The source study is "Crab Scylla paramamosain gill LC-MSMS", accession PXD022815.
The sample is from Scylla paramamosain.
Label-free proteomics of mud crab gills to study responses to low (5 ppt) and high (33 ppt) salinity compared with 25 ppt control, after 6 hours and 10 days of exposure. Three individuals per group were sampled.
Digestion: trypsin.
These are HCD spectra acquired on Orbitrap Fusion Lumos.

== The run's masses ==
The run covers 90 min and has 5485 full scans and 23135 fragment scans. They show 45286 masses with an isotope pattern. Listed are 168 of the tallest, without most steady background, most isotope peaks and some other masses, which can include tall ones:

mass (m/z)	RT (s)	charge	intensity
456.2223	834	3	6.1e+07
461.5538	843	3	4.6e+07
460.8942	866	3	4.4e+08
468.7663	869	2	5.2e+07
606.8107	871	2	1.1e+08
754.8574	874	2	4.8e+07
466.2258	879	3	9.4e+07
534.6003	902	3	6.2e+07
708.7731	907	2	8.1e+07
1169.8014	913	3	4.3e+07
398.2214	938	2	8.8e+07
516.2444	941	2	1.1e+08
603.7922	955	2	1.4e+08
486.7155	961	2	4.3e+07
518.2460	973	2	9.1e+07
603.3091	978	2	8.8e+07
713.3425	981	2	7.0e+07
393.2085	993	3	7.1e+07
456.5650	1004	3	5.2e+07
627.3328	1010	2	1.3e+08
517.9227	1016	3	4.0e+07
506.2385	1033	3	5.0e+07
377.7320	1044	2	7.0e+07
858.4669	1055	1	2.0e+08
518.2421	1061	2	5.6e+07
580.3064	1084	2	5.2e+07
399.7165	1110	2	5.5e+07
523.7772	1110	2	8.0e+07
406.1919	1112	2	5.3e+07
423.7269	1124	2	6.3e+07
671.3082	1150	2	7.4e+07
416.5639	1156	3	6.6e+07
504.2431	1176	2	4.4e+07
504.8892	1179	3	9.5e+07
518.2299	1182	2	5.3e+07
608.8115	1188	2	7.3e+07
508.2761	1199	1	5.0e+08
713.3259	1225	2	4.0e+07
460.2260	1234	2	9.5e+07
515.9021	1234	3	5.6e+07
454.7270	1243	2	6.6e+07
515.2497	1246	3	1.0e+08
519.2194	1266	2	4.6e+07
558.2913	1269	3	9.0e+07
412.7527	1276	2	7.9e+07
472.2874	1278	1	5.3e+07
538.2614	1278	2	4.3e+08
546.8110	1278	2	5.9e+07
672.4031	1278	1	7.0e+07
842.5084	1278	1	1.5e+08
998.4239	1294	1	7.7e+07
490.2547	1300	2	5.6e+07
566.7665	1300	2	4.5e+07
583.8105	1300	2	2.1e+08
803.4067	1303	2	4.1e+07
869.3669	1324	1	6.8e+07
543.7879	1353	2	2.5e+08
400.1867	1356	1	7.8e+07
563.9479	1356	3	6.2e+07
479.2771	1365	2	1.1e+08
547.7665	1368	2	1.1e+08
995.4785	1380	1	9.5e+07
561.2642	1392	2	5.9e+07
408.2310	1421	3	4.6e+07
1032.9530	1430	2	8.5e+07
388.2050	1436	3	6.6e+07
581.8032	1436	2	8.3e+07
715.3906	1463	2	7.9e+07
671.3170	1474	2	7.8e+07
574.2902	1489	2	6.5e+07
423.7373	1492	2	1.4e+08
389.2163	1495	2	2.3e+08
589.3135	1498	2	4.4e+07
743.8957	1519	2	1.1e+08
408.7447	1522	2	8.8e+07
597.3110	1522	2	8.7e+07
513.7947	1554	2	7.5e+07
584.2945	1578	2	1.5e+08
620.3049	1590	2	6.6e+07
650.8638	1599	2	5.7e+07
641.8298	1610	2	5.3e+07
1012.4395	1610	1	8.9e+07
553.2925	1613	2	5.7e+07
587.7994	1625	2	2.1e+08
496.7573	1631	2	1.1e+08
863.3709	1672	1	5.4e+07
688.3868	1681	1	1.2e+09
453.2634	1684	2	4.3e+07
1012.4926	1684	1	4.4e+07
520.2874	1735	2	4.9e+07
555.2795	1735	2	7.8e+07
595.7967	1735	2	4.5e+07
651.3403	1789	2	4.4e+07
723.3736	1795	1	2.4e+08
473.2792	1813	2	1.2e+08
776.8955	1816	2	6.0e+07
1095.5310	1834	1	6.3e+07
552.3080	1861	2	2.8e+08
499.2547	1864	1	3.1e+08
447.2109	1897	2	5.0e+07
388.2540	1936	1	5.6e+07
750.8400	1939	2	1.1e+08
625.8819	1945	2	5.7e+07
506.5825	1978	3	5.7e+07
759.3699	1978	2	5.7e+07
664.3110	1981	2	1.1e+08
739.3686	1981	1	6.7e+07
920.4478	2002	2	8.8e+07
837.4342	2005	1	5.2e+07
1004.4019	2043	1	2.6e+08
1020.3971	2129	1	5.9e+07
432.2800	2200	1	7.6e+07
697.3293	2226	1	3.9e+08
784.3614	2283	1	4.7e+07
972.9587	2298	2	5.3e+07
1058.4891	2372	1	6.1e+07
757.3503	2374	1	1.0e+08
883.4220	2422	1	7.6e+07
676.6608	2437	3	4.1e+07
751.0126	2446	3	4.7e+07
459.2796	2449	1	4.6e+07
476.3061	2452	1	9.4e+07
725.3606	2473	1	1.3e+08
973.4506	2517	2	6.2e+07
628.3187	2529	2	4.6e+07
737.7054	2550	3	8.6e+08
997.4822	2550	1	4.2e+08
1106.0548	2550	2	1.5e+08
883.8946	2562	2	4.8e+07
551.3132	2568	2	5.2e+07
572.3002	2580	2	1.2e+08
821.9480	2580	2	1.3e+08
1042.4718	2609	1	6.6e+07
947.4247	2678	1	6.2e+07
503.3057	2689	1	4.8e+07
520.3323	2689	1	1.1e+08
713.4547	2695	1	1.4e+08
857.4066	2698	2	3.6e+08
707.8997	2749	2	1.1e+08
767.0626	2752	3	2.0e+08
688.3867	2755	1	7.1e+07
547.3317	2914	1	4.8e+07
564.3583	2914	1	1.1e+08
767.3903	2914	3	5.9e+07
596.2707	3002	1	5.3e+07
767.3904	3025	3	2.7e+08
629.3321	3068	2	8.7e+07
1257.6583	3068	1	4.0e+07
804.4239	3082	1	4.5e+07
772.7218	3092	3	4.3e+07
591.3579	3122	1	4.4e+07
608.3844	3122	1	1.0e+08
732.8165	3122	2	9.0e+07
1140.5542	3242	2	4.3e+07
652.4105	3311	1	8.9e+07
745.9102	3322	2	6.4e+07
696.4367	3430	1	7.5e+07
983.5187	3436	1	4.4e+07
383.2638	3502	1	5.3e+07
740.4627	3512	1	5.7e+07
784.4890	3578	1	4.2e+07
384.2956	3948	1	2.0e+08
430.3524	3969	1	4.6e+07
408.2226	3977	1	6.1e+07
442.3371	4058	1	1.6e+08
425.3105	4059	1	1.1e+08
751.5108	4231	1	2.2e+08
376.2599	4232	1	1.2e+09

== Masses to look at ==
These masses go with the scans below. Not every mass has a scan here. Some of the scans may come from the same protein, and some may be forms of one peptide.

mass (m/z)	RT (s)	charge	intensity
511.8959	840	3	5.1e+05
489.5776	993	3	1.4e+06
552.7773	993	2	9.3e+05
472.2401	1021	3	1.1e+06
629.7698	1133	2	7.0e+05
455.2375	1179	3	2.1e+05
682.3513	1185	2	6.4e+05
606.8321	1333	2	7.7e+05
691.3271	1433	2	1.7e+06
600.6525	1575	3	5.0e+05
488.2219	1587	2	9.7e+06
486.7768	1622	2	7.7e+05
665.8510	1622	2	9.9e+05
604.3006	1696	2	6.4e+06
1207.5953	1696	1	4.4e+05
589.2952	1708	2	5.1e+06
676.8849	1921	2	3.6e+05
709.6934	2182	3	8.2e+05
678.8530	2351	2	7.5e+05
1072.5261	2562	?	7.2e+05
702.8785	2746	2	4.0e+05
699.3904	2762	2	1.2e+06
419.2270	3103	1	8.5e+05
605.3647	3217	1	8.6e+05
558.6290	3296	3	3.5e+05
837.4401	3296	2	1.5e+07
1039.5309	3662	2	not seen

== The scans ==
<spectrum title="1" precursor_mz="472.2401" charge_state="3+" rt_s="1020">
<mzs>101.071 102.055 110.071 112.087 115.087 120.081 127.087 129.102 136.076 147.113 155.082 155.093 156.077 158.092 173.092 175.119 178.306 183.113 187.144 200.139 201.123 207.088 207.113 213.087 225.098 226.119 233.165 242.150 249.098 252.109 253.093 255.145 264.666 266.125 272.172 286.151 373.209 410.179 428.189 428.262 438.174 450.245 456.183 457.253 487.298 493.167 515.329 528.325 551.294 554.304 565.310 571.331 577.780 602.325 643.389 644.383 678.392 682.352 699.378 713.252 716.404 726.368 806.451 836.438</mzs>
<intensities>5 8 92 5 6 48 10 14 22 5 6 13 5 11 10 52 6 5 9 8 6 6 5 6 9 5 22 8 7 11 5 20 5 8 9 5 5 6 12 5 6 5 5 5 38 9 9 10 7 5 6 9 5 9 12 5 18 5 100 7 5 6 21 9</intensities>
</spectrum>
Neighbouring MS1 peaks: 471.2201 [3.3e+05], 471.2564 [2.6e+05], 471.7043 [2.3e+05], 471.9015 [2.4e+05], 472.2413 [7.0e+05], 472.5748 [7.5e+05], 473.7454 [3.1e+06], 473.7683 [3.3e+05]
Possible sequences:
#1 IFSGSSHPDLAQR - 99%
Ions assigned:
m/z 101.07: Imm-Q
m/z 110.07: Imm-H
m/z 112.09: Imm-R-NH3
m/z 120.08: Imm-F
m/z 158.09: y1-NH3
m/z 175.12: y1
m/z 207.09: int(SH-H2O)
m/z 213.09: int(PD)
m/z 225.10: int(SH)
m/z 233.17: a2
m/z 286.15: y2-NH3
m/z 487.30: y4
m/z 577.78: y11++
m/z 602.33: y5
m/z 682.35: y6-NH3
m/z 699.38: y6
m/z 836.44: y7

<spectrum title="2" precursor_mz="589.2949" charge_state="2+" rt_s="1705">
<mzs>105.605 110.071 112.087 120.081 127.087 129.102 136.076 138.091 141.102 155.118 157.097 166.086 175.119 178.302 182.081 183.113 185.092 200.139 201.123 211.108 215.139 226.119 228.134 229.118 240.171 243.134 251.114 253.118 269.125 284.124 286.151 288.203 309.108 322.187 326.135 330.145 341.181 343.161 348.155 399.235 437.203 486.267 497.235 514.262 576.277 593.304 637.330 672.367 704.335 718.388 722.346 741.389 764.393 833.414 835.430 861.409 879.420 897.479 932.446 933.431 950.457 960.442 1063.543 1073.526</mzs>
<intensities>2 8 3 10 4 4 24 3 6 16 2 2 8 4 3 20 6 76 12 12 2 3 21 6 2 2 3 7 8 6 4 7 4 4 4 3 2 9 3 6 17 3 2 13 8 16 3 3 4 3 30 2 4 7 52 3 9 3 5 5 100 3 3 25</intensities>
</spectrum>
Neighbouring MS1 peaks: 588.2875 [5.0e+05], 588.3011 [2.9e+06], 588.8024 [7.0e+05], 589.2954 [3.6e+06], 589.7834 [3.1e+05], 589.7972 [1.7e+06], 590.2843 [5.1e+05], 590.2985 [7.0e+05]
Possible sequences:
#1 NLDIERPSYA - 99%
Ions assigned:
m/z 112.09: Imm-R-NH3
m/z 136.08: Imm-Y
m/z 157.10: int(PS-CO)
m/z 185.09: int(PS)
m/z 200.14: a2
m/z 201.12: int(LD-CO)
m/z 211.11: b2-NH3
m/z 215.14: int(IE-CO)
m/z 228.13: b2
m/z 229.12: int(LD)
m/z 243.13: int(IE)
m/z 253.12: y2
m/z 286.15: int(ER)
m/z 326.14: b3-NH3
m/z 330.15: int(PSY-H2O)
m/z 343.16: b3
m/z 348.16: int(PSY)
m/z 399.24: int(IER)
m/z 437.20: y4
m/z 514.26: int(DIER)
m/z 576.28: y5-NH3
m/z 593.30: y5
m/z 704.34: y6-H2O
m/z 722.35: y6
m/z 741.39: b6
m/z 835.43: y7
m/z 932.45: y8-H2O
m/z 933.43: y8-NH3
m/z 950.46: y8
m/z 1063.54: y9

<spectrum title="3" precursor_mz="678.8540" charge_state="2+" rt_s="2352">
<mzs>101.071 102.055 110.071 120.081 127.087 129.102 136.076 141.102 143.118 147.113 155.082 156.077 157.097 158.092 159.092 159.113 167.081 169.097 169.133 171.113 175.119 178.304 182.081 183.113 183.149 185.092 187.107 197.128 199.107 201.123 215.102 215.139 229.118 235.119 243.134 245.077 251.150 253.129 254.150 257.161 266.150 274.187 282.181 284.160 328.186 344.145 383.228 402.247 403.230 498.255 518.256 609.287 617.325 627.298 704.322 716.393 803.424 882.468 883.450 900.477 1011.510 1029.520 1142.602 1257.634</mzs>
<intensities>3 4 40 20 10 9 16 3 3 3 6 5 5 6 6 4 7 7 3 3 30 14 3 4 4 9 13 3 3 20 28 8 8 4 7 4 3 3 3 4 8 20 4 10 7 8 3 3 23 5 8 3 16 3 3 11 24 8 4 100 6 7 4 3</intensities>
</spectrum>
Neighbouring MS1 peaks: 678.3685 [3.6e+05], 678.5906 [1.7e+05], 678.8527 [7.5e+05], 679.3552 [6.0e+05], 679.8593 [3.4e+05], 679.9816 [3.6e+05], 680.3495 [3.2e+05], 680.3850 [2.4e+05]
Possible sequences:
#1 VDLEPSVVDEVR - 99%
Ions assigned:
m/z 102.06: Imm-E
m/z 157.10: int(PS-CO)
m/z 158.09: y1-NH3
m/z 167.08: int(PS-H2O)
m/z 175.12: y1
m/z 185.09: int(PS)
m/z 187.11: a2
m/z 201.12: int(DL-CO)
m/z 215.10: b2
m/z 215.14: int(LE-CO)
m/z 229.12: int(DL)
m/z 243.13: int(LE)
m/z 245.08: int(DE)
m/z 257.16: y2-NH3
m/z 266.15: int(PSV-H2O)
m/z 274.19: y2
m/z 284.16: int(PSV)
m/z 328.19: b3
m/z 344.15: int(VDE)
m/z 383.23: int(PSVV)
m/z 403.23: y3
m/z 498.26: int(PSVVD)
m/z 518.26: y4
m/z 617.33: y5
m/z 627.30: int(PSVVDE)
m/z 716.39: y6
m/z 803.42: y7
m/z 882.47: y8-H2O
m/z 883.45: y8-NH3
m/z 900.48: y8
m/z 1011.51: y9-H2O
m/z 1029.52: y9
m/z 1142.60: y10
m/z 1257.63: y11

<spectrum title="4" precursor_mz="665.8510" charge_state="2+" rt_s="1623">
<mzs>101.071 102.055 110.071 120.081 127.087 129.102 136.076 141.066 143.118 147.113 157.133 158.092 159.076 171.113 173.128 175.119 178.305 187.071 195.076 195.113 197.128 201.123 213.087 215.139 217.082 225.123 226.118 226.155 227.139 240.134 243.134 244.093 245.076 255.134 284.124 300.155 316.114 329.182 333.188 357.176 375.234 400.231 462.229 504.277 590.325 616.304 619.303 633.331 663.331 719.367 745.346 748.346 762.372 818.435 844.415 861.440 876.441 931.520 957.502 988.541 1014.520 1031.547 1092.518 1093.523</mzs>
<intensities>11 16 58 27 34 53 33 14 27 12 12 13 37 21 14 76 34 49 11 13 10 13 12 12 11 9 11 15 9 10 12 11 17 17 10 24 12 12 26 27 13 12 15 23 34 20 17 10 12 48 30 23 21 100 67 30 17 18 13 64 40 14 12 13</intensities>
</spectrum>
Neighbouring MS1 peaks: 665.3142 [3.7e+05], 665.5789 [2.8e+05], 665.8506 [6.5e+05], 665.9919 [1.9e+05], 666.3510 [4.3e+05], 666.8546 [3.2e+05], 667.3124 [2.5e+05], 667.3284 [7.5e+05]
Possible sequences:
#1 GELGIVEK(carb)ESAR - 85%
#2 something else - 15%
Ions assigned:
m/z 102.06: Imm-E
m/z 158.09: y1-NH3
m/z 159.08: a2
m/z 175.12: y1
m/z 187.07: b2
m/z 300.16: b3
m/z 329.18: a4
m/z 333.19: y3
m/z 357.18: b4
m/z 462.23: y4
m/z 616.30: y5-NH3
m/z 633.33: y5
m/z 745.35: y6-NH3
m/z 762.37: y6
m/z 844.42: y7-NH3
m/z 861.44: y7
m/z 957.50: y8-NH3
m/z 1014.52: y9-NH3
m/z 1031.55: y9

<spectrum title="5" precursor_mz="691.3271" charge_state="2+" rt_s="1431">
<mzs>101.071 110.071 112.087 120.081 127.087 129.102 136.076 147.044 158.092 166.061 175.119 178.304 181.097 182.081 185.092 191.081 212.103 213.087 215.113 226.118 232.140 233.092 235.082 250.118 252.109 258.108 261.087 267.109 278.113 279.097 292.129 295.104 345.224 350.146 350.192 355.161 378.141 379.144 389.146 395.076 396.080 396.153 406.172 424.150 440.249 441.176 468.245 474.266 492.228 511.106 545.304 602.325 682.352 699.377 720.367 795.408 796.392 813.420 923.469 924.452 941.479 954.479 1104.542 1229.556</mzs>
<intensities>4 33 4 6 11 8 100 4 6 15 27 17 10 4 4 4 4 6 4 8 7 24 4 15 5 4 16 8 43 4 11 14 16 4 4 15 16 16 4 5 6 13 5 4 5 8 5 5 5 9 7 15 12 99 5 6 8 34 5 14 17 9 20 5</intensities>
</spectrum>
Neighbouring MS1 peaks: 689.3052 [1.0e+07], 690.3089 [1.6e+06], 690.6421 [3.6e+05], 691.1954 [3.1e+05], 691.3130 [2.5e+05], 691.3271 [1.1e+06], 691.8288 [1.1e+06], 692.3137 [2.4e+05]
Possible sequences:
#1 YNYQNPGAELGR - 99%
Ions assigned:
m/z 101.07: Imm-Q
m/z 112.09: Imm-R-NH3
m/z 136.08: Imm-Y
m/z 158.09: y1-NH3
m/z 175.12: y1
m/z 212.10: int(NP)
m/z 215.11: y2-NH3
m/z 226.12: int(PGA)
m/z 232.14: y2
m/z 250.12: a2
m/z 258.11: int(GAE)
m/z 261.09: b2-NH3
m/z 278.11: b2
m/z 292.13: int(YQ)
m/z 345.22: y3
m/z 350.19: y7++
m/z 355.16: int(PGAE)
m/z 406.17: int(NYQ)
m/z 424.15: b3-NH3
m/z 441.18: b3
m/z 468.25: int(PGAEL)
m/z 474.27: y4
m/z 545.30: y5
m/z 602.33: y6
m/z 682.35: y7-NH3
m/z 699.38: y7
m/z 795.41: y8-H2O
m/z 796.39: y8-NH3
m/z 813.42: y8
m/z 923.47: y9-H2O
m/z 924.45: y9-NH3
m/z 941.48: y9
m/z 1104.54: y10

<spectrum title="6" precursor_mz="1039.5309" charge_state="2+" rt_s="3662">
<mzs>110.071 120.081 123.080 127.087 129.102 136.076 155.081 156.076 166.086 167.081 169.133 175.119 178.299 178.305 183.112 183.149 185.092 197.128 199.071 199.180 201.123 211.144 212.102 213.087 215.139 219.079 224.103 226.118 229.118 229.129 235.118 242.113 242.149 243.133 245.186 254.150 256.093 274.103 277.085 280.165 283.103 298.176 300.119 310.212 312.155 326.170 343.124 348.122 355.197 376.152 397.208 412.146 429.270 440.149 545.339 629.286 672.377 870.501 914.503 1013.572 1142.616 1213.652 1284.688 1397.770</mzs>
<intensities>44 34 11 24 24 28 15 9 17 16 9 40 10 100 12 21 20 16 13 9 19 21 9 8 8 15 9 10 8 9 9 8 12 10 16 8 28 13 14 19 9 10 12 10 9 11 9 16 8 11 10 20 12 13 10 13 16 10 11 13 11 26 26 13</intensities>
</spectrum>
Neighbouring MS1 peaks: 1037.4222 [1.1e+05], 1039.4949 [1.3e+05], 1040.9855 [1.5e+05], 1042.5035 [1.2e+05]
Possible sequences:
#1 AAVM(ox)EYLAAEVLELAGNAAR - 90%
Ions assigned:
m/z 136.08: Imm-Y
m/z 175.12: y1
m/z 229.13: y2-NH3
m/z 242.15: b3
m/z 672.38: y7
m/z 914.50: y9
m/z 1013.57: y10
m/z 1142.62: y11
m/z 1213.65: y12
m/z 1284.69: y13
m/z 1397.77: y14

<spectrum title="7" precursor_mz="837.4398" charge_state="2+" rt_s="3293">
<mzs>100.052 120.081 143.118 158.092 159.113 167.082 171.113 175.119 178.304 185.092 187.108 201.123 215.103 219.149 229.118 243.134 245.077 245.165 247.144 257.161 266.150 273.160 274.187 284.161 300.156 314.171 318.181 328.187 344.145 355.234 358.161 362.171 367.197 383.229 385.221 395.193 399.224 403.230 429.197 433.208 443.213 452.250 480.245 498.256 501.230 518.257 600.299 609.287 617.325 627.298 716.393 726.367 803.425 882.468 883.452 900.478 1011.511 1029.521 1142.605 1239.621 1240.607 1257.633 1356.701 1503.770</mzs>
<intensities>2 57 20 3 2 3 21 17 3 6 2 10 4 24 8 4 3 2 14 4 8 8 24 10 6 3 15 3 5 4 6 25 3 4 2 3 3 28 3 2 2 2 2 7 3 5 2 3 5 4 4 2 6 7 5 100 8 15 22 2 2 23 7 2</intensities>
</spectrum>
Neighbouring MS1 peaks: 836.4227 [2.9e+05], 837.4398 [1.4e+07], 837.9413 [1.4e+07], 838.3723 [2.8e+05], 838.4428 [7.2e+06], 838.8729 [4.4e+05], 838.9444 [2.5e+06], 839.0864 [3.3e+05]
Relative to scan 3, the neutral mass is about 317.17 Da heavier. The peaks in common include scan 3's y4, y5, y6, y7, y8, y9, y10 and y11.
Possible sequences:
#1 AVFVDLEPSVVDEVR - 99%
Ions assigned:
m/z 120.08: Imm-F
m/z 143.12: a2
m/z 158.09: y1-NH3
m/z 159.11: int(SV-CO)
m/z 167.08: int(PS-H2O)
m/z 171.11: b2
m/z 175.12: y1
m/z 185.09: int(PS)
m/z 187.11: int(SV)
m/z 201.12: int(DL-CO)
m/z 215.10: int(VD)
m/z 219.15: int(VF-CO)
m/z 229.12: int(DL)
m/z 243.13: int(LE)
m/z 245.08: int(DE)
m/z 247.14: int(VF)
m/z 257.16: y2-NH3
m/z 266.15: int(PSV-H2O)
m/z 274.19: y2
m/z 284.16: int(PSV)
m/z 314.17: int(VVD)
m/z 318.18: b3
m/z 328.19: int(VDL)
m/z 344.15: int(VDE)
m/z 358.16: int(DLE)
m/z 362.17: int(FVD)
m/z 383.23: int(PSVV)
m/z 385.22: y3-H2O
m/z 403.23: y3
m/z 443.21: int(VVDE)
m/z 498.26: int(PSVVD)
m/z 501.23: y4-NH3
m/z 518.26: y4
m/z 600.30: y5-NH3
m/z 617.33: y5
m/z 627.30: int(PSVVDE)
m/z 716.39: y6
m/z 803.43: y7
m/z 882.47: y8-H2O
m/z 883.45: y8-NH3
m/z 900.48: y8
m/z 1011.51: y9-H2O
m/z 1029.52: y9
m/z 1142.61: y10
m/z 1239.62: y11-H2O
m/z 1240.61: y11-NH3
m/z 1257.63: y11
m/z 1356.70: y12
m/z 1503.77: y13

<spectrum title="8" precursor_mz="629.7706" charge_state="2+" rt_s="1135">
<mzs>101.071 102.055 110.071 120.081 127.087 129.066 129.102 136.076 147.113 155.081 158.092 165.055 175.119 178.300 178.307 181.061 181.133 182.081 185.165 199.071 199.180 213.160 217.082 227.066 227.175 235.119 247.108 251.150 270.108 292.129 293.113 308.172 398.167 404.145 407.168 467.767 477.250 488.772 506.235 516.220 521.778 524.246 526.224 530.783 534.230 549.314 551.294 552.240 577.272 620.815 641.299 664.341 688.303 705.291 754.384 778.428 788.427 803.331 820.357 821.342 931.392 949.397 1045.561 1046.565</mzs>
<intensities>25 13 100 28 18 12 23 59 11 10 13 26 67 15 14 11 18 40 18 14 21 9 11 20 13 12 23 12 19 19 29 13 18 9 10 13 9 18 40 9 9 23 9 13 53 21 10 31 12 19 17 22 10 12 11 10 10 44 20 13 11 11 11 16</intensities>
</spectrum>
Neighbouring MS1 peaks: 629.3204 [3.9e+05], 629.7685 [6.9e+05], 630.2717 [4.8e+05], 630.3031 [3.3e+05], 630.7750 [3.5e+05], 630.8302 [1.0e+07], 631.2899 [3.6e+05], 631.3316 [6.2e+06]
Possible sequences:
#1 EDGLHPGDQQY - 90%
Ions assigned:
m/z 101.07: Imm-Q
m/z 102.06: a1
m/z 110.07: Imm-H
m/z 136.08: Imm-Y
m/z 182.08: y1
m/z 217.08: a2
m/z 227.07: b2-H2O
m/z 270.11: int(PGD)
m/z 292.13: y2-H2O
m/z 293.11: y2-NH3
m/z 308.17: int(GLH)
m/z 398.17: int(PGDQ)
m/z 407.17: int(HPGD)
m/z 524.25: a5
m/z 526.22: int(PGDQQ)
m/z 534.23: b5-H2O
m/z 552.24: b5
m/z 688.30: b7-H2O
m/z 803.33: b8-H2O
m/z 821.34: b8
m/z 931.39: b9-H2O
m/z 949.40: b9

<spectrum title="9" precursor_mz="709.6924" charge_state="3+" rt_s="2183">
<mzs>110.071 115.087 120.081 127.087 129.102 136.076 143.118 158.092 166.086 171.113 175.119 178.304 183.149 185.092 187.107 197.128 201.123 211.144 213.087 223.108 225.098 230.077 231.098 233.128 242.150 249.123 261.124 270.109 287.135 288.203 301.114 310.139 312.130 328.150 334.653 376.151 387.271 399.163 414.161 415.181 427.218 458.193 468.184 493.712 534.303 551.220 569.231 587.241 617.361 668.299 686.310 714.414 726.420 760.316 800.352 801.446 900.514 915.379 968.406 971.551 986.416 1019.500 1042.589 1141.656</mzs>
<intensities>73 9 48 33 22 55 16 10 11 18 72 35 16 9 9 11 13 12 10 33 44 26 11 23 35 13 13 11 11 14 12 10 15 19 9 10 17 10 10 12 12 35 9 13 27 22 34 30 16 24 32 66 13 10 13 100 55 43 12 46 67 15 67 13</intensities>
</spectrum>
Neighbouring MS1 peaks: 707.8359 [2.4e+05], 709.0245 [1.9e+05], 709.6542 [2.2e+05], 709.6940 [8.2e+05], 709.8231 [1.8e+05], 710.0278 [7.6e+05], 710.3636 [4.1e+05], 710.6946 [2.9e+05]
Possible sequences:
#1 SHSSSTVNDAVAAVSPTEVLR - 99%
Ions assigned:
m/z 110.07: Imm-H
m/z 143.12: int(AV-CO)
m/z 158.09: y1-NH3
m/z 171.11: int(AV)
m/z 175.12: y1
m/z 185.09: int(SP)
m/z 187.11: int(VS)
m/z 201.12: int(TV)
m/z 213.09: int(TE-H2O)
m/z 225.10: b2
m/z 230.08: int(ND)
m/z 231.10: int(TE)
m/z 242.15: int(AVA)
m/z 288.20: y2
m/z 301.11: int(NDA)
m/z 310.14: int(PTE-H2O)
m/z 312.13: b3
m/z 328.15: int(PTE)
m/z 334.65: b7-H2O++
m/z 387.27: y3
m/z 399.16: b4
m/z 415.18: int(SPTE)
m/z 427.22: int(PTEV)
m/z 458.19: b9++
m/z 468.18: b5-H2O
m/z 493.71: b10++
m/z 569.23: b6-H2O
m/z 587.24: b6
m/z 617.36: y5
m/z 668.30: b7-H2O
m/z 686.31: b7
m/z 714.41: y6
m/z 800.35: b8
m/z 801.45: y7
m/z 900.51: y8
m/z 915.38: b9
m/z 968.41: b10-H2O
m/z 971.55: y9
m/z 986.42: b10
m/z 1042.59: y10
m/z 1141.66: y11

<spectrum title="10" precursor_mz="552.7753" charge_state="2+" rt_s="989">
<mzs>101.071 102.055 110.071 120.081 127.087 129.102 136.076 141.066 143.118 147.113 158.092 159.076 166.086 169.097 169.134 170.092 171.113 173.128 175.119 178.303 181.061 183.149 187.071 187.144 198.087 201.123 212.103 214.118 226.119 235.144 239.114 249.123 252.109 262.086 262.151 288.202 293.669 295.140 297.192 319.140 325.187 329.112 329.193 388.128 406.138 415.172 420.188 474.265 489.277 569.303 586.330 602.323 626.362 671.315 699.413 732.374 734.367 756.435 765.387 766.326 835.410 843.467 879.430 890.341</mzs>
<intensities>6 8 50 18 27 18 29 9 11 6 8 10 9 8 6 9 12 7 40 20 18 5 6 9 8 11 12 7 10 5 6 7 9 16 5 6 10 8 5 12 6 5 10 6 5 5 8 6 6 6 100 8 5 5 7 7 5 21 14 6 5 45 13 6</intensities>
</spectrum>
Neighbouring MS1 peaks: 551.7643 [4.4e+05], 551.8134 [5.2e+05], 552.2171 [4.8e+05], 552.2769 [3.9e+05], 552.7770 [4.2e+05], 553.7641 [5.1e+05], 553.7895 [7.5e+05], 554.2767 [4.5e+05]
Possible sequences:
#1 NM(ox)SGIPGAVSR - 99%
Ions assigned:
m/z 158.09: y1-NH3
m/z 175.12: y1
m/z 198.09: b2-CH4SO
m/z 226.12: int(PGA)
m/z 262.09: b2
m/z 262.15: y2
m/z 293.67: y6++
m/z 325.19: int(GIPG)
m/z 388.13: b4-H2O
m/z 406.14: b4
m/z 489.28: y5
m/z 569.30: y6-NH3
m/z 586.33: y6
m/z 699.41: y7
m/z 756.44: y8
m/z 843.47: y9

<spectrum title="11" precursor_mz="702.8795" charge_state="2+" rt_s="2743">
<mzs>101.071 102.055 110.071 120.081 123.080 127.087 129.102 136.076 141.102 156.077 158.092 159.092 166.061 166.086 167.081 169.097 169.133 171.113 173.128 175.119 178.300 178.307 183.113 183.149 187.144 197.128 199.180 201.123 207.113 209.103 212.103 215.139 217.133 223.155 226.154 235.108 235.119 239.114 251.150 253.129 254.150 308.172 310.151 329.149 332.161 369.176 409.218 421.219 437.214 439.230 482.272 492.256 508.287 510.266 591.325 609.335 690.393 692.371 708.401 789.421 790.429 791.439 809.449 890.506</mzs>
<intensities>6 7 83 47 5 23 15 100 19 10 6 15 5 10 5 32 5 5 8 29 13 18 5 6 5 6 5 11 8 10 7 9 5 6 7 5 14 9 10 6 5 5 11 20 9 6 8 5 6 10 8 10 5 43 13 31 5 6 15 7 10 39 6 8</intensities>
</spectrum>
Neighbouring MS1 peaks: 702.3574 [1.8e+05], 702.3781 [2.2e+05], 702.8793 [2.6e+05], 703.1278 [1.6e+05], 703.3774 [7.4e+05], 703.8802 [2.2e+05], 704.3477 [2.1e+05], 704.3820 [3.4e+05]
Possible sequences:
#1 TVTHAVVTVPAYF - 99%
Ions assigned:
m/z 110.07: Imm-H
m/z 120.08: Imm-F
m/z 136.08: Imm-Y
m/z 141.10: int(PA-CO)
m/z 166.09: y1
m/z 169.10: int(PA)
m/z 169.13: int(VP-CO)
m/z 171.11: int(AV)
m/z 173.13: a2
m/z 183.11: b2-H2O
m/z 197.13: int(VP)
m/z 201.12: b2
m/z 207.11: int(AY-CO)
m/z 209.10: int(HA)
m/z 235.11: int(AY)
m/z 239.11: int(TH)
m/z 308.17: int(HAV)
m/z 310.15: int(THA)
m/z 329.15: y2
m/z 332.16: int(PAY)
m/z 409.22: int(VTHA)
m/z 421.22: b4-H2O
m/z 439.23: b4
m/z 482.27: a5
m/z 492.26: b5-H2O
m/z 510.27: b5
m/z 591.33: b6-H2O
m/z 609.34: b6
m/z 690.39: b7-H2O
m/z 708.40: b7
m/z 791.44: b8-H2O
m/z 809.45: b8
m/z 890.51: b9-H2O

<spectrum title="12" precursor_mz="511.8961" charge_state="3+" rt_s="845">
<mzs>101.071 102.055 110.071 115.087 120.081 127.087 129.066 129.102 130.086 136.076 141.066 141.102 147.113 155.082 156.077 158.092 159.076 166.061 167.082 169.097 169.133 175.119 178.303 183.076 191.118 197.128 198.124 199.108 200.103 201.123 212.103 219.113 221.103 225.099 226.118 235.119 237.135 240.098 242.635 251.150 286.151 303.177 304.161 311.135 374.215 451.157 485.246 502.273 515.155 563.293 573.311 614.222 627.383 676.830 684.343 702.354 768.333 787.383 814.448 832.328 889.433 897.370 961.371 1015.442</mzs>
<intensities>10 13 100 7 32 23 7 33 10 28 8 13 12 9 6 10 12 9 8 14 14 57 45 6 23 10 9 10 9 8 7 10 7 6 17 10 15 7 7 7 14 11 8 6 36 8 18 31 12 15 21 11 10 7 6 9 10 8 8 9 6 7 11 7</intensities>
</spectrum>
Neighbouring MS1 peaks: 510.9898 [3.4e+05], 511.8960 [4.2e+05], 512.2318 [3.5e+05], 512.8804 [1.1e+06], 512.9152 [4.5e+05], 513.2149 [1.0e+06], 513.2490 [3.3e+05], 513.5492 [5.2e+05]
Possible sequences:
#1 AFVHM(ox)DDEAQAQR - 99%
Ions assigned:
m/z 101.07: Imm-Q
m/z 102.06: Imm-E
m/z 110.07: Imm-H
m/z 120.08: Imm-F
m/z 158.09: y1-NH3
m/z 175.12: y1
m/z 191.12: a2
m/z 200.10: int(AQ)
m/z 219.11: b2
m/z 237.14: int(VH)
m/z 286.15: y2-NH3
m/z 303.18: y2
m/z 374.22: y3
m/z 485.25: y4-NH3
m/z 502.27: y4
m/z 515.16: int(HM(ox)DD)
m/z 573.31: y5
m/z 684.34: y6-H2O
m/z 702.35: y6
m/z 768.33: b7-CH4SO
m/z 832.33: b7
m/z 897.37: b8-CH4SO
m/z 961.37: b8
m/z 1015.44: y9-CH4SO

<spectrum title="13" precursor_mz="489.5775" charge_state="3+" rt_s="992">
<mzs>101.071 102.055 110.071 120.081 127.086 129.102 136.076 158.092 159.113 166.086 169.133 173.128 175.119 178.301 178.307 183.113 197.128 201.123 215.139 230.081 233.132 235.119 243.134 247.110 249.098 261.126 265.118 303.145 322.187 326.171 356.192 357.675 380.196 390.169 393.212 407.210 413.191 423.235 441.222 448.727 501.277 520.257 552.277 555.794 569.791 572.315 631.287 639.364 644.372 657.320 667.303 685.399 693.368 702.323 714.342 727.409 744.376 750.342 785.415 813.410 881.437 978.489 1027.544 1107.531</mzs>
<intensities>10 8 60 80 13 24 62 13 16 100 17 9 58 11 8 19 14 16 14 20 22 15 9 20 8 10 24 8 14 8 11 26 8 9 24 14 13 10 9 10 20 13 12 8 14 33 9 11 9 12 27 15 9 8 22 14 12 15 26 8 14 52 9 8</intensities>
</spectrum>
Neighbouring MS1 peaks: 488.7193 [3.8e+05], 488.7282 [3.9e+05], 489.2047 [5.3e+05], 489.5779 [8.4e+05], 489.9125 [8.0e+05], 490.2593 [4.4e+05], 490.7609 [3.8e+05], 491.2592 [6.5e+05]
Possible sequences:
#1 VM(ox)IEPHRHEGVF - 99%
Ions assigned:
m/z 102.06: Imm-E
m/z 110.07: Imm-H
m/z 120.08: Imm-F
m/z 166.09: y1
m/z 183.11: b2-CH4SO
m/z 247.11: b2
m/z 390.17: int(M(ox)IE)
m/z 441.22: y7++
m/z 657.32: int(PHRHE)
m/z 714.34: int(PHRHEG)
m/z 744.38: y6
m/z 881.44: y7
m/z 978.49: y8
m/z 1107.53: y9

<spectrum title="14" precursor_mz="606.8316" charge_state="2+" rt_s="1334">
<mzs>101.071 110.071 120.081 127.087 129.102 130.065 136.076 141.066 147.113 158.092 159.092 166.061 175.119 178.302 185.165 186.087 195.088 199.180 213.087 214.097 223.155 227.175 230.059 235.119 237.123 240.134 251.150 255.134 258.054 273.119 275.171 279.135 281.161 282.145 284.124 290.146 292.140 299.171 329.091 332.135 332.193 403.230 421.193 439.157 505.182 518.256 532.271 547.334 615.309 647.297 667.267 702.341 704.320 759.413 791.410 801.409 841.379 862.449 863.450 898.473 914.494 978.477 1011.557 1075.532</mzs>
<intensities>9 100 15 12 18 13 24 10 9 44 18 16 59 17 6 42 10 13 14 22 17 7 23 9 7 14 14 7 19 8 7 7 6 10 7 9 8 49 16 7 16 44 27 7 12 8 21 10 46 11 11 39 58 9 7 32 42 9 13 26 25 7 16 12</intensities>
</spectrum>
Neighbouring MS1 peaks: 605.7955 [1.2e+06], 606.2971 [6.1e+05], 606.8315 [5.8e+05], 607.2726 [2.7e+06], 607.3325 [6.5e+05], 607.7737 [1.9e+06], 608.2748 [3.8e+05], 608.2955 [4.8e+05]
Possible sequences:
#1 NAIIVSPDAGGAK - 99%
Ions assigned:
m/z 129.10: y1-H2O
m/z 147.11: y1
m/z 158.09: a2
m/z 186.09: b2
m/z 275.17: y3
m/z 281.16: b3-H2O
m/z 282.15: b3-NH3
m/z 284.12: int(PDA)
m/z 299.17: b3
m/z 332.19: y4
m/z 403.23: y5
m/z 518.26: y6
m/z 615.31: y7
m/z 702.34: y8
m/z 801.41: y9
m/z 914.49: y10

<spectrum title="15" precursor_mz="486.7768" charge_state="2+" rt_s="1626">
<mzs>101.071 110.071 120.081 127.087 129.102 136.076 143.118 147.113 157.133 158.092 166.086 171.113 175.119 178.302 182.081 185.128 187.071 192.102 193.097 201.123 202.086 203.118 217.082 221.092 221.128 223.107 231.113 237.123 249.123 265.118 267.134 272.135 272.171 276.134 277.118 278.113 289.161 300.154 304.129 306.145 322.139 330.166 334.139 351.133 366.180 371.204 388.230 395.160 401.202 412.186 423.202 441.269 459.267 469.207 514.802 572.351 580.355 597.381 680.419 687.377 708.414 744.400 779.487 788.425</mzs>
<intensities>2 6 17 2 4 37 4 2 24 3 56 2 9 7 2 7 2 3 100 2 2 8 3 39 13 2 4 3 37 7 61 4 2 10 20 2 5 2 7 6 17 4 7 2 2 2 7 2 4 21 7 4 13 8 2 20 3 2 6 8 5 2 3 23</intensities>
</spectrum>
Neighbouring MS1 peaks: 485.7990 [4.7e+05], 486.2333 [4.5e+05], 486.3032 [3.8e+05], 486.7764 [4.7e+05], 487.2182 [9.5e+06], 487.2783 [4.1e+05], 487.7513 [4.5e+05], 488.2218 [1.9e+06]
Possible sequences:
#1 AITDLAVGGR - 99%
Ions assigned:
m/z 157.13: a2
m/z 158.09: y1-NH3
m/z 175.12: y1
m/z 185.13: b2
m/z 272.14: y3-NH3
m/z 289.16: y3
m/z 371.20: y4-NH3
m/z 388.23: y4
m/z 401.20: b4
m/z 459.27: y5
m/z 572.35: y6
m/z 687.38: y7
m/z 788.43: y8

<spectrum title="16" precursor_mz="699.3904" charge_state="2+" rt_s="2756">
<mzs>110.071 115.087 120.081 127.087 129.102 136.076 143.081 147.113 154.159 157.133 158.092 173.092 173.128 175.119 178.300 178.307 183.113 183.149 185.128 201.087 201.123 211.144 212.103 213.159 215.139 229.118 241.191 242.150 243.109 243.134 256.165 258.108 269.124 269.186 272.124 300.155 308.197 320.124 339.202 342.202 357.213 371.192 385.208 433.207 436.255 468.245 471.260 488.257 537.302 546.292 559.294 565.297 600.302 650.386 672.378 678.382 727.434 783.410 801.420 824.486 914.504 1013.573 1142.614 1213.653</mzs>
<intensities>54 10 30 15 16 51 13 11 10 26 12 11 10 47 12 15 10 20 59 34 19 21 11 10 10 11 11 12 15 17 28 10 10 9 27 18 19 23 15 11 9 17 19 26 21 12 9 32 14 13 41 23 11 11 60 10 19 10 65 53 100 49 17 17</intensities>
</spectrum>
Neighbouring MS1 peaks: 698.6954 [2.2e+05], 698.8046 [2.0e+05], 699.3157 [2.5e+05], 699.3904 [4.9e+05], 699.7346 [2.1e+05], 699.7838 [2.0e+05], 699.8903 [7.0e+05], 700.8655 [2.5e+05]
Compared with scan 6, the neutral mass is about 680.28 Da lighter. The peaks in common include that scan's y1, y7, y9, y10, y11 and y12.
Possible sequences:
#1 LAAEVLELAGNAAR - 99%
Ions assigned:
m/z 115.09: int(AA-CO)
m/z 143.08: int(AA)
m/z 157.13: a2
m/z 158.09: y1-NH3
m/z 173.09: int(AE-CO)
m/z 175.12: y1
m/z 185.13: b2
m/z 201.09: int(AE)
m/z 201.12: int(EV-CO)
m/z 213.16: int(VL)
m/z 215.14: int(LE-CO)
m/z 229.12: int(EV)
m/z 242.15: int(LAG)
m/z 243.11: int(AGN)
m/z 243.13: int(LE)
m/z 256.17: b3
m/z 272.12: int(AAE)
m/z 300.16: int(AEV)
m/z 342.20: int(EVL)
m/z 357.21: a4
m/z 371.19: int(AAEV)
m/z 385.21: b4
m/z 488.26: y5
m/z 559.29: y6
m/z 672.38: y7
m/z 783.41: y8-H2O
m/z 801.42: y8
m/z 914.50: y9
m/z 1013.57: y10
m/z 1142.61: y11
m/z 1213.65: y12

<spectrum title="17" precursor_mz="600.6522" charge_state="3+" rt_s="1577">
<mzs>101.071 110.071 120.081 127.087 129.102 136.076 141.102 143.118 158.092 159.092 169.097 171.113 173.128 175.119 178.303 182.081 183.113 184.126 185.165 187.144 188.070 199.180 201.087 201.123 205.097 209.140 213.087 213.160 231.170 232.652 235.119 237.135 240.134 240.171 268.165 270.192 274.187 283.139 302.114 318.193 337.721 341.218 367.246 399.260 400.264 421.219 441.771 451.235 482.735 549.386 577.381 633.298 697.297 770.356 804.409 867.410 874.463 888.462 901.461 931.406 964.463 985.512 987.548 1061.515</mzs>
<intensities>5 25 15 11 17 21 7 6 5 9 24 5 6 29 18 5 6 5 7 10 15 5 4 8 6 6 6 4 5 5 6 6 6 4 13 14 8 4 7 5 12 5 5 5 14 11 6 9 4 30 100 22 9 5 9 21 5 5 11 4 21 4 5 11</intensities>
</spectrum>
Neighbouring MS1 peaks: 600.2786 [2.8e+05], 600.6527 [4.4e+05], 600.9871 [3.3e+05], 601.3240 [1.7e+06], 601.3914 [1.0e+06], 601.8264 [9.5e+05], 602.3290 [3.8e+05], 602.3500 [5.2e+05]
Possible sequences:
#1 RLPPLPPPPHPDYM(ox)R at M+1 - 99%
Ions assigned:
m/z 110.07: Imm-H
m/z 127.09: b2-NH3++
m/z 136.08: Imm-Y
m/z 158.09: y1-NH3
m/z 175.12: y1
m/z 184.13: b3++
m/z 232.65: b4++
m/z 270.19: b2
m/z 337.72: b6++
m/z 367.25: b3
m/z 421.22: y3-CH4SO
m/z 549.39: a5
m/z 577.38: b5
m/z 633.30: y5-CH4SO
m/z 697.30: y5
m/z 770.36: y6-CH4SO
m/z 804.41: b14-NH3++
m/z 867.41: y7-CH4SO
m/z 931.41: y7
m/z 964.46: y8-CH4SO
m/z 1061.52: y9-CH4SO

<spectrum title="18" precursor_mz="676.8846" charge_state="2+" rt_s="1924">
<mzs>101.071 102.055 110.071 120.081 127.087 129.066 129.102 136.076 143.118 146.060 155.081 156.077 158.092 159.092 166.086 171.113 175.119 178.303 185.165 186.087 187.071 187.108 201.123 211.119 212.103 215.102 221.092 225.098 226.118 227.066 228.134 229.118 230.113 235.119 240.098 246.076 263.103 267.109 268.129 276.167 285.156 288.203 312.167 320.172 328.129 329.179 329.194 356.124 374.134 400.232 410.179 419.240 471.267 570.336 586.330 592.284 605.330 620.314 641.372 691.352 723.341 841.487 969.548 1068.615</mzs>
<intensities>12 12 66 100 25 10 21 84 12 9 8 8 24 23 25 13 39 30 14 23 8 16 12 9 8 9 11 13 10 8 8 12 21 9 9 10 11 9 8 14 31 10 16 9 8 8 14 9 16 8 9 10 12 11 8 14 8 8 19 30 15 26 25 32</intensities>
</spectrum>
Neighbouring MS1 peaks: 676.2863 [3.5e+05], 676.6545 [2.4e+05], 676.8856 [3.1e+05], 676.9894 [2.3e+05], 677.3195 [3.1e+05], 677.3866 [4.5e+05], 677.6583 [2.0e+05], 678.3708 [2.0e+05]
Possible sequences:
#1 NAVVQSLAVAAPGR - 99%
Ions assigned:
m/z 101.07: Imm-Q
m/z 158.09: a2
m/z 175.12: y1
m/z 186.09: b2
m/z 226.12: int(APG)
m/z 268.13: b3-NH3
m/z 285.16: b3
m/z 312.17: y3-NH3
m/z 329.18: int(QSL)
m/z 329.19: y3
m/z 400.23: y4
m/z 471.27: y5
m/z 570.34: y6
m/z 641.37: y7
m/z 841.49: y9
m/z 969.55: y10
m/z 1068.62: y11

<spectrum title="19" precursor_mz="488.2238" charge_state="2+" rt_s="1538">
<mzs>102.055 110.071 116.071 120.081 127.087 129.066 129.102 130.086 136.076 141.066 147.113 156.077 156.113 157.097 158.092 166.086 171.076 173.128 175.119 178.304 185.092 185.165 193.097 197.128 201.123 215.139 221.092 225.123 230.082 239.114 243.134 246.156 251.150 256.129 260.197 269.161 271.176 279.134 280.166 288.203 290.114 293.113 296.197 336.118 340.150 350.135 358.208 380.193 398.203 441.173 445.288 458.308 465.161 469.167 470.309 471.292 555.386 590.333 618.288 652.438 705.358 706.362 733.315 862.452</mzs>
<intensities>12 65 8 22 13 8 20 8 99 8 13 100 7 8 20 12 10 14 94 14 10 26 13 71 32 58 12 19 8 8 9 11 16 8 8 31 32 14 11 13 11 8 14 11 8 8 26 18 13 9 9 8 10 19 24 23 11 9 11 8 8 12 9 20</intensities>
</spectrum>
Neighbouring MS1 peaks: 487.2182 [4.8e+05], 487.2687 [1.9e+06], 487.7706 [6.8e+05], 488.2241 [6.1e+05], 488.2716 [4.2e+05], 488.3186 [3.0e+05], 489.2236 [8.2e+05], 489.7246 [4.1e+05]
Possible sequences:
#1 ELDGYELH - 98%
Ions assigned:
m/z 102.06: a1
m/z 110.07: Imm-H
m/z 136.08: Imm-Y
m/z 156.08: y1
m/z 215.14: a2
m/z 225.12: b2-H2O
m/z 243.13: b2
m/z 251.15: y2-H2O
m/z 269.16: y2
m/z 336.12: int(DGY)
m/z 340.15: b3-H2O
m/z 350.14: int(GYE)
m/z 380.19: y3-H2O
m/z 398.20: y3
m/z 465.16: int(DGYE)
m/z 618.29: y5
m/z 733.32: y6

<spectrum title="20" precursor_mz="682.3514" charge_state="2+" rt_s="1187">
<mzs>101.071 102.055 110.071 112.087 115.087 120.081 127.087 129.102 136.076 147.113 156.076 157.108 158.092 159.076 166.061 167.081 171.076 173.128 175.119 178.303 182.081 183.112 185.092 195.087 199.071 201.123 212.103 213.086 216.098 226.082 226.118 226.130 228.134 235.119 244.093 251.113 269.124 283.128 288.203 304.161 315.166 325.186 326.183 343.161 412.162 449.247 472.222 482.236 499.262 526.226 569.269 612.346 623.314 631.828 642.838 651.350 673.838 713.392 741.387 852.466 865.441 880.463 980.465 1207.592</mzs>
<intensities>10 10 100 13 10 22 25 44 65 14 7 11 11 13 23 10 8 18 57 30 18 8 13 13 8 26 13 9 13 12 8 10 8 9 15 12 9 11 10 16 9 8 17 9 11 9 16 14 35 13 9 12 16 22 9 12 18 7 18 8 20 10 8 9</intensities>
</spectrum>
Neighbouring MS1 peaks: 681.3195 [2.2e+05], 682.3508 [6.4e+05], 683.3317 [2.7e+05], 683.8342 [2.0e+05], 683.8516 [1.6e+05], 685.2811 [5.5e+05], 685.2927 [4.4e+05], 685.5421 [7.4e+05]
Possible sequences:
#1 RNLDIERPSYT - 99%
Ions assigned:
m/z 102.06: y1-H2O
m/z 112.09: Imm-R-NH3
m/z 136.08: Imm-Y
m/z 283.13: y2
m/z 343.16: int(NLD)
m/z 449.25: b7++
m/z 482.24: b4-NH3
m/z 499.26: b4
m/z 612.35: b5
m/z 623.31: y5
m/z 673.84: parent-NH3++
m/z 713.39: a6
m/z 741.39: b6
m/z 865.44: y7
m/z 880.46: b7-NH3
m/z 980.47: y8
m/z 1207.59: y10

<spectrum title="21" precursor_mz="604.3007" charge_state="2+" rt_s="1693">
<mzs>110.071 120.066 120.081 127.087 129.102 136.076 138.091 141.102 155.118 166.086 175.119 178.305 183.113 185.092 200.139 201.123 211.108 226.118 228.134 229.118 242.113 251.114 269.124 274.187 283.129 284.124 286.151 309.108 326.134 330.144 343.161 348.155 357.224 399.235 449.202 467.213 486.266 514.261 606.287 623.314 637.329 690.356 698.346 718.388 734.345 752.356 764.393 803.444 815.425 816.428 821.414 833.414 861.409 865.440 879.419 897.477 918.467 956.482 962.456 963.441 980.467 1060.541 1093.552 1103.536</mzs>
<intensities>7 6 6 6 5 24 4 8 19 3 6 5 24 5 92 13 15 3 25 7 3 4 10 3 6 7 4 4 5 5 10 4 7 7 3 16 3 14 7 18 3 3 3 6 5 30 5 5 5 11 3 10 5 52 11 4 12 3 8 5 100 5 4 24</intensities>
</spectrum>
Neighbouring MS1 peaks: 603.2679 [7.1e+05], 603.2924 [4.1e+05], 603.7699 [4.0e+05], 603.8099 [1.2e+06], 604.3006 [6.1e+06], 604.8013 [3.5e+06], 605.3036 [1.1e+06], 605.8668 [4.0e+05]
Relative to scan 20, this peptide measures about 156.10 Da lighter. Recurring here: that scan's y2, y5, y7 and y8. Shifted by that mass: scan 20's b4 to 343.16 (b3 here).
Possible sequences:
#1 NLDIERPSYT - 99%
Ions assigned:
m/z 120.07: y1
m/z 136.08: Imm-Y
m/z 185.09: int(PS)
m/z 200.14: a2
m/z 201.12: int(LD-CO)
m/z 211.11: b2-NH3
m/z 228.13: b2
m/z 229.12: int(LD)
m/z 283.13: y2
m/z 286.15: int(ER)
m/z 326.13: b3-NH3
m/z 330.14: int(PSY-H2O)
m/z 343.16: b3
m/z 348.16: int(PSY)
m/z 399.24: int(IER)
m/z 449.20: y4-H2O
m/z 467.21: y4
m/z 514.26: int(DIER)
m/z 606.29: y5-NH3
m/z 623.31: y5
m/z 734.35: y6-H2O
m/z 752.36: y6
m/z 821.41: b7-NH3
m/z 865.44: y7
m/z 962.46: y8-H2O
m/z 963.44: y8-NH3
m/z 980.47: y8
m/z 1093.55: y9

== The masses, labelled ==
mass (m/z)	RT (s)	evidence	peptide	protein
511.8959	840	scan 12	AFVHM(ox)DDEAQAQR	RNA-binding protein lark-like (A0AAW0UAI3)
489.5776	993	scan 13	VM(ox)IEPHRHEGVF	rRNA 2'-O-methyltransferase fibrillarin (A0AAW0TTZ0)
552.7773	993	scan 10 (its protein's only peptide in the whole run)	NM(ox)SGIPGAVSR	Mitochondrial ATP synthase F chain (A0AAW0V2Q0) (rests on one peptide)
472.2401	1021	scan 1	IFSGSSHPDLAQR	Ribose-phosphate pyrophosphokinase 2 (A0AAW0UUU1)
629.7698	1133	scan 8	EDGLHPGDQQY	Succinate dehydrogenase [ubiquinone] iron-sulfur subunit, mitochondrial (A0AAW0TAL2)
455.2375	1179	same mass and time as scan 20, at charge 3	RNLDIERPSYT	Tubulin alpha chain (A0AAW0T2R9)
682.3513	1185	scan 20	RNLDIERPSYT	Tubulin alpha chain (A0AAW0T2R9)
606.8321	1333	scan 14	NAIIVSPDAGGAK	Ribose-phosphate pyrophosphokinase 2 (A0AAW0UUU1)
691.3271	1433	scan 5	YNYQNPGAELGR	3'(2'),5'-bisphosphate nucleotidase 1 (A0AAW0SYT7)
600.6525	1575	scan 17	RLPPLPPPPHPDYM(ox)R at M+1	RNA-binding protein lark-like (A0AAW0UAI3)
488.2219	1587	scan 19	ELDGYELH	RNA-binding protein lark-like (A0AAW0UAI3)
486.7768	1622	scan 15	AITDLAVGGR	Laminin subunit gamma-1 (A0AAW0U5X4)
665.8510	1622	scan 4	GELGIVEK(carb)ESAR	3'(2'),5'-bisphosphate nucleotidase 1 (A0AAW0SYT7)
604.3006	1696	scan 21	NLDIERPSYT	Tubulin alpha chain (A0AAW0T2R9)
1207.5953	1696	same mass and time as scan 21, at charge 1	NLDIERPSYT	Tubulin alpha chain (A0AAW0T2R9)
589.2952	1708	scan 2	NLDIERPSYA	a variant or close relative of Tubulin alpha chain (A0AAW0T2R9)
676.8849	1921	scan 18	NAVVQSLAVAAPGR	Laminin subunit gamma-1 (A0AAW0U5X4)
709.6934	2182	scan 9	SHSSSTVNDAVAAVSPTEVLR	3'(2'),5'-bisphosphate nucleotidase 1 (A0AAW0SYT7)
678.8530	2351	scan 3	VDLEPSVVDEVR	Tubulin alpha chain (A0AAW0T2R9)
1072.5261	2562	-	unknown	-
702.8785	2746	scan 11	TVTHAVVTVPAYF	Uncharacterized protein (A0AAW0TKQ4)
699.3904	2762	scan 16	LAAEVLELAGNAAR	Histone H2A (A0AAW0SD18)
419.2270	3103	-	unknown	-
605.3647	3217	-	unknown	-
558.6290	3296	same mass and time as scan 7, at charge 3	AVFVDLEPSVVDEVR	Tubulin alpha chain (A0AAW0T2R9)
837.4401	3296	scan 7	AVFVDLEPSVVDEVR	Tubulin alpha chain (A0AAW0T2R9)
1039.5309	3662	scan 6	AAVM(ox)EYLAAEVLELAGNAAR	Histone H2A (A0AAW0SD18)

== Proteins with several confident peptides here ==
- Scans 1 and 14: 2 peptides of Ribose-phosphate pyrophosphokinase 2 (O3P69_000617, A0AAW0UUU1). These scans cover residues 37-49 and 195-207 of its 349 residues.
- Scans 2, 3, 7, 20 and 21: 5 peptides of Tubulin alpha chain (O3P69_015152, A0AAW0T2R9) or of its close relatives.
- Scans 4, 5 and 9: 3 peptides of 3'(2'),5'-bisphosphate nucleotidase 1 (O3P69_016823, A0AAW0SYT7). These scans cover residues 74-85, 220-231 and 261-281 of its 374 residues.
- Scans 6 and 16: 2 peptides of Histone H2A (O3P69_012350, A0AAW0SD18). These scans cover residues 75-94 of its 145 residues.
- Scans 12, 17 and 19: 3 peptides of RNA-binding protein lark-like (O3P69_005661, A0AAW0UAI3). These scans cover residues 131-143, 147-154 and 276-290 of its 318 residues.
- Scans 15 and 18: 2 peptides of Laminin subunit gamma-1 (O3P69_006102, A0AAW0U5X4). These scans cover residues 297-306 and 575-588 of its 1654 residues.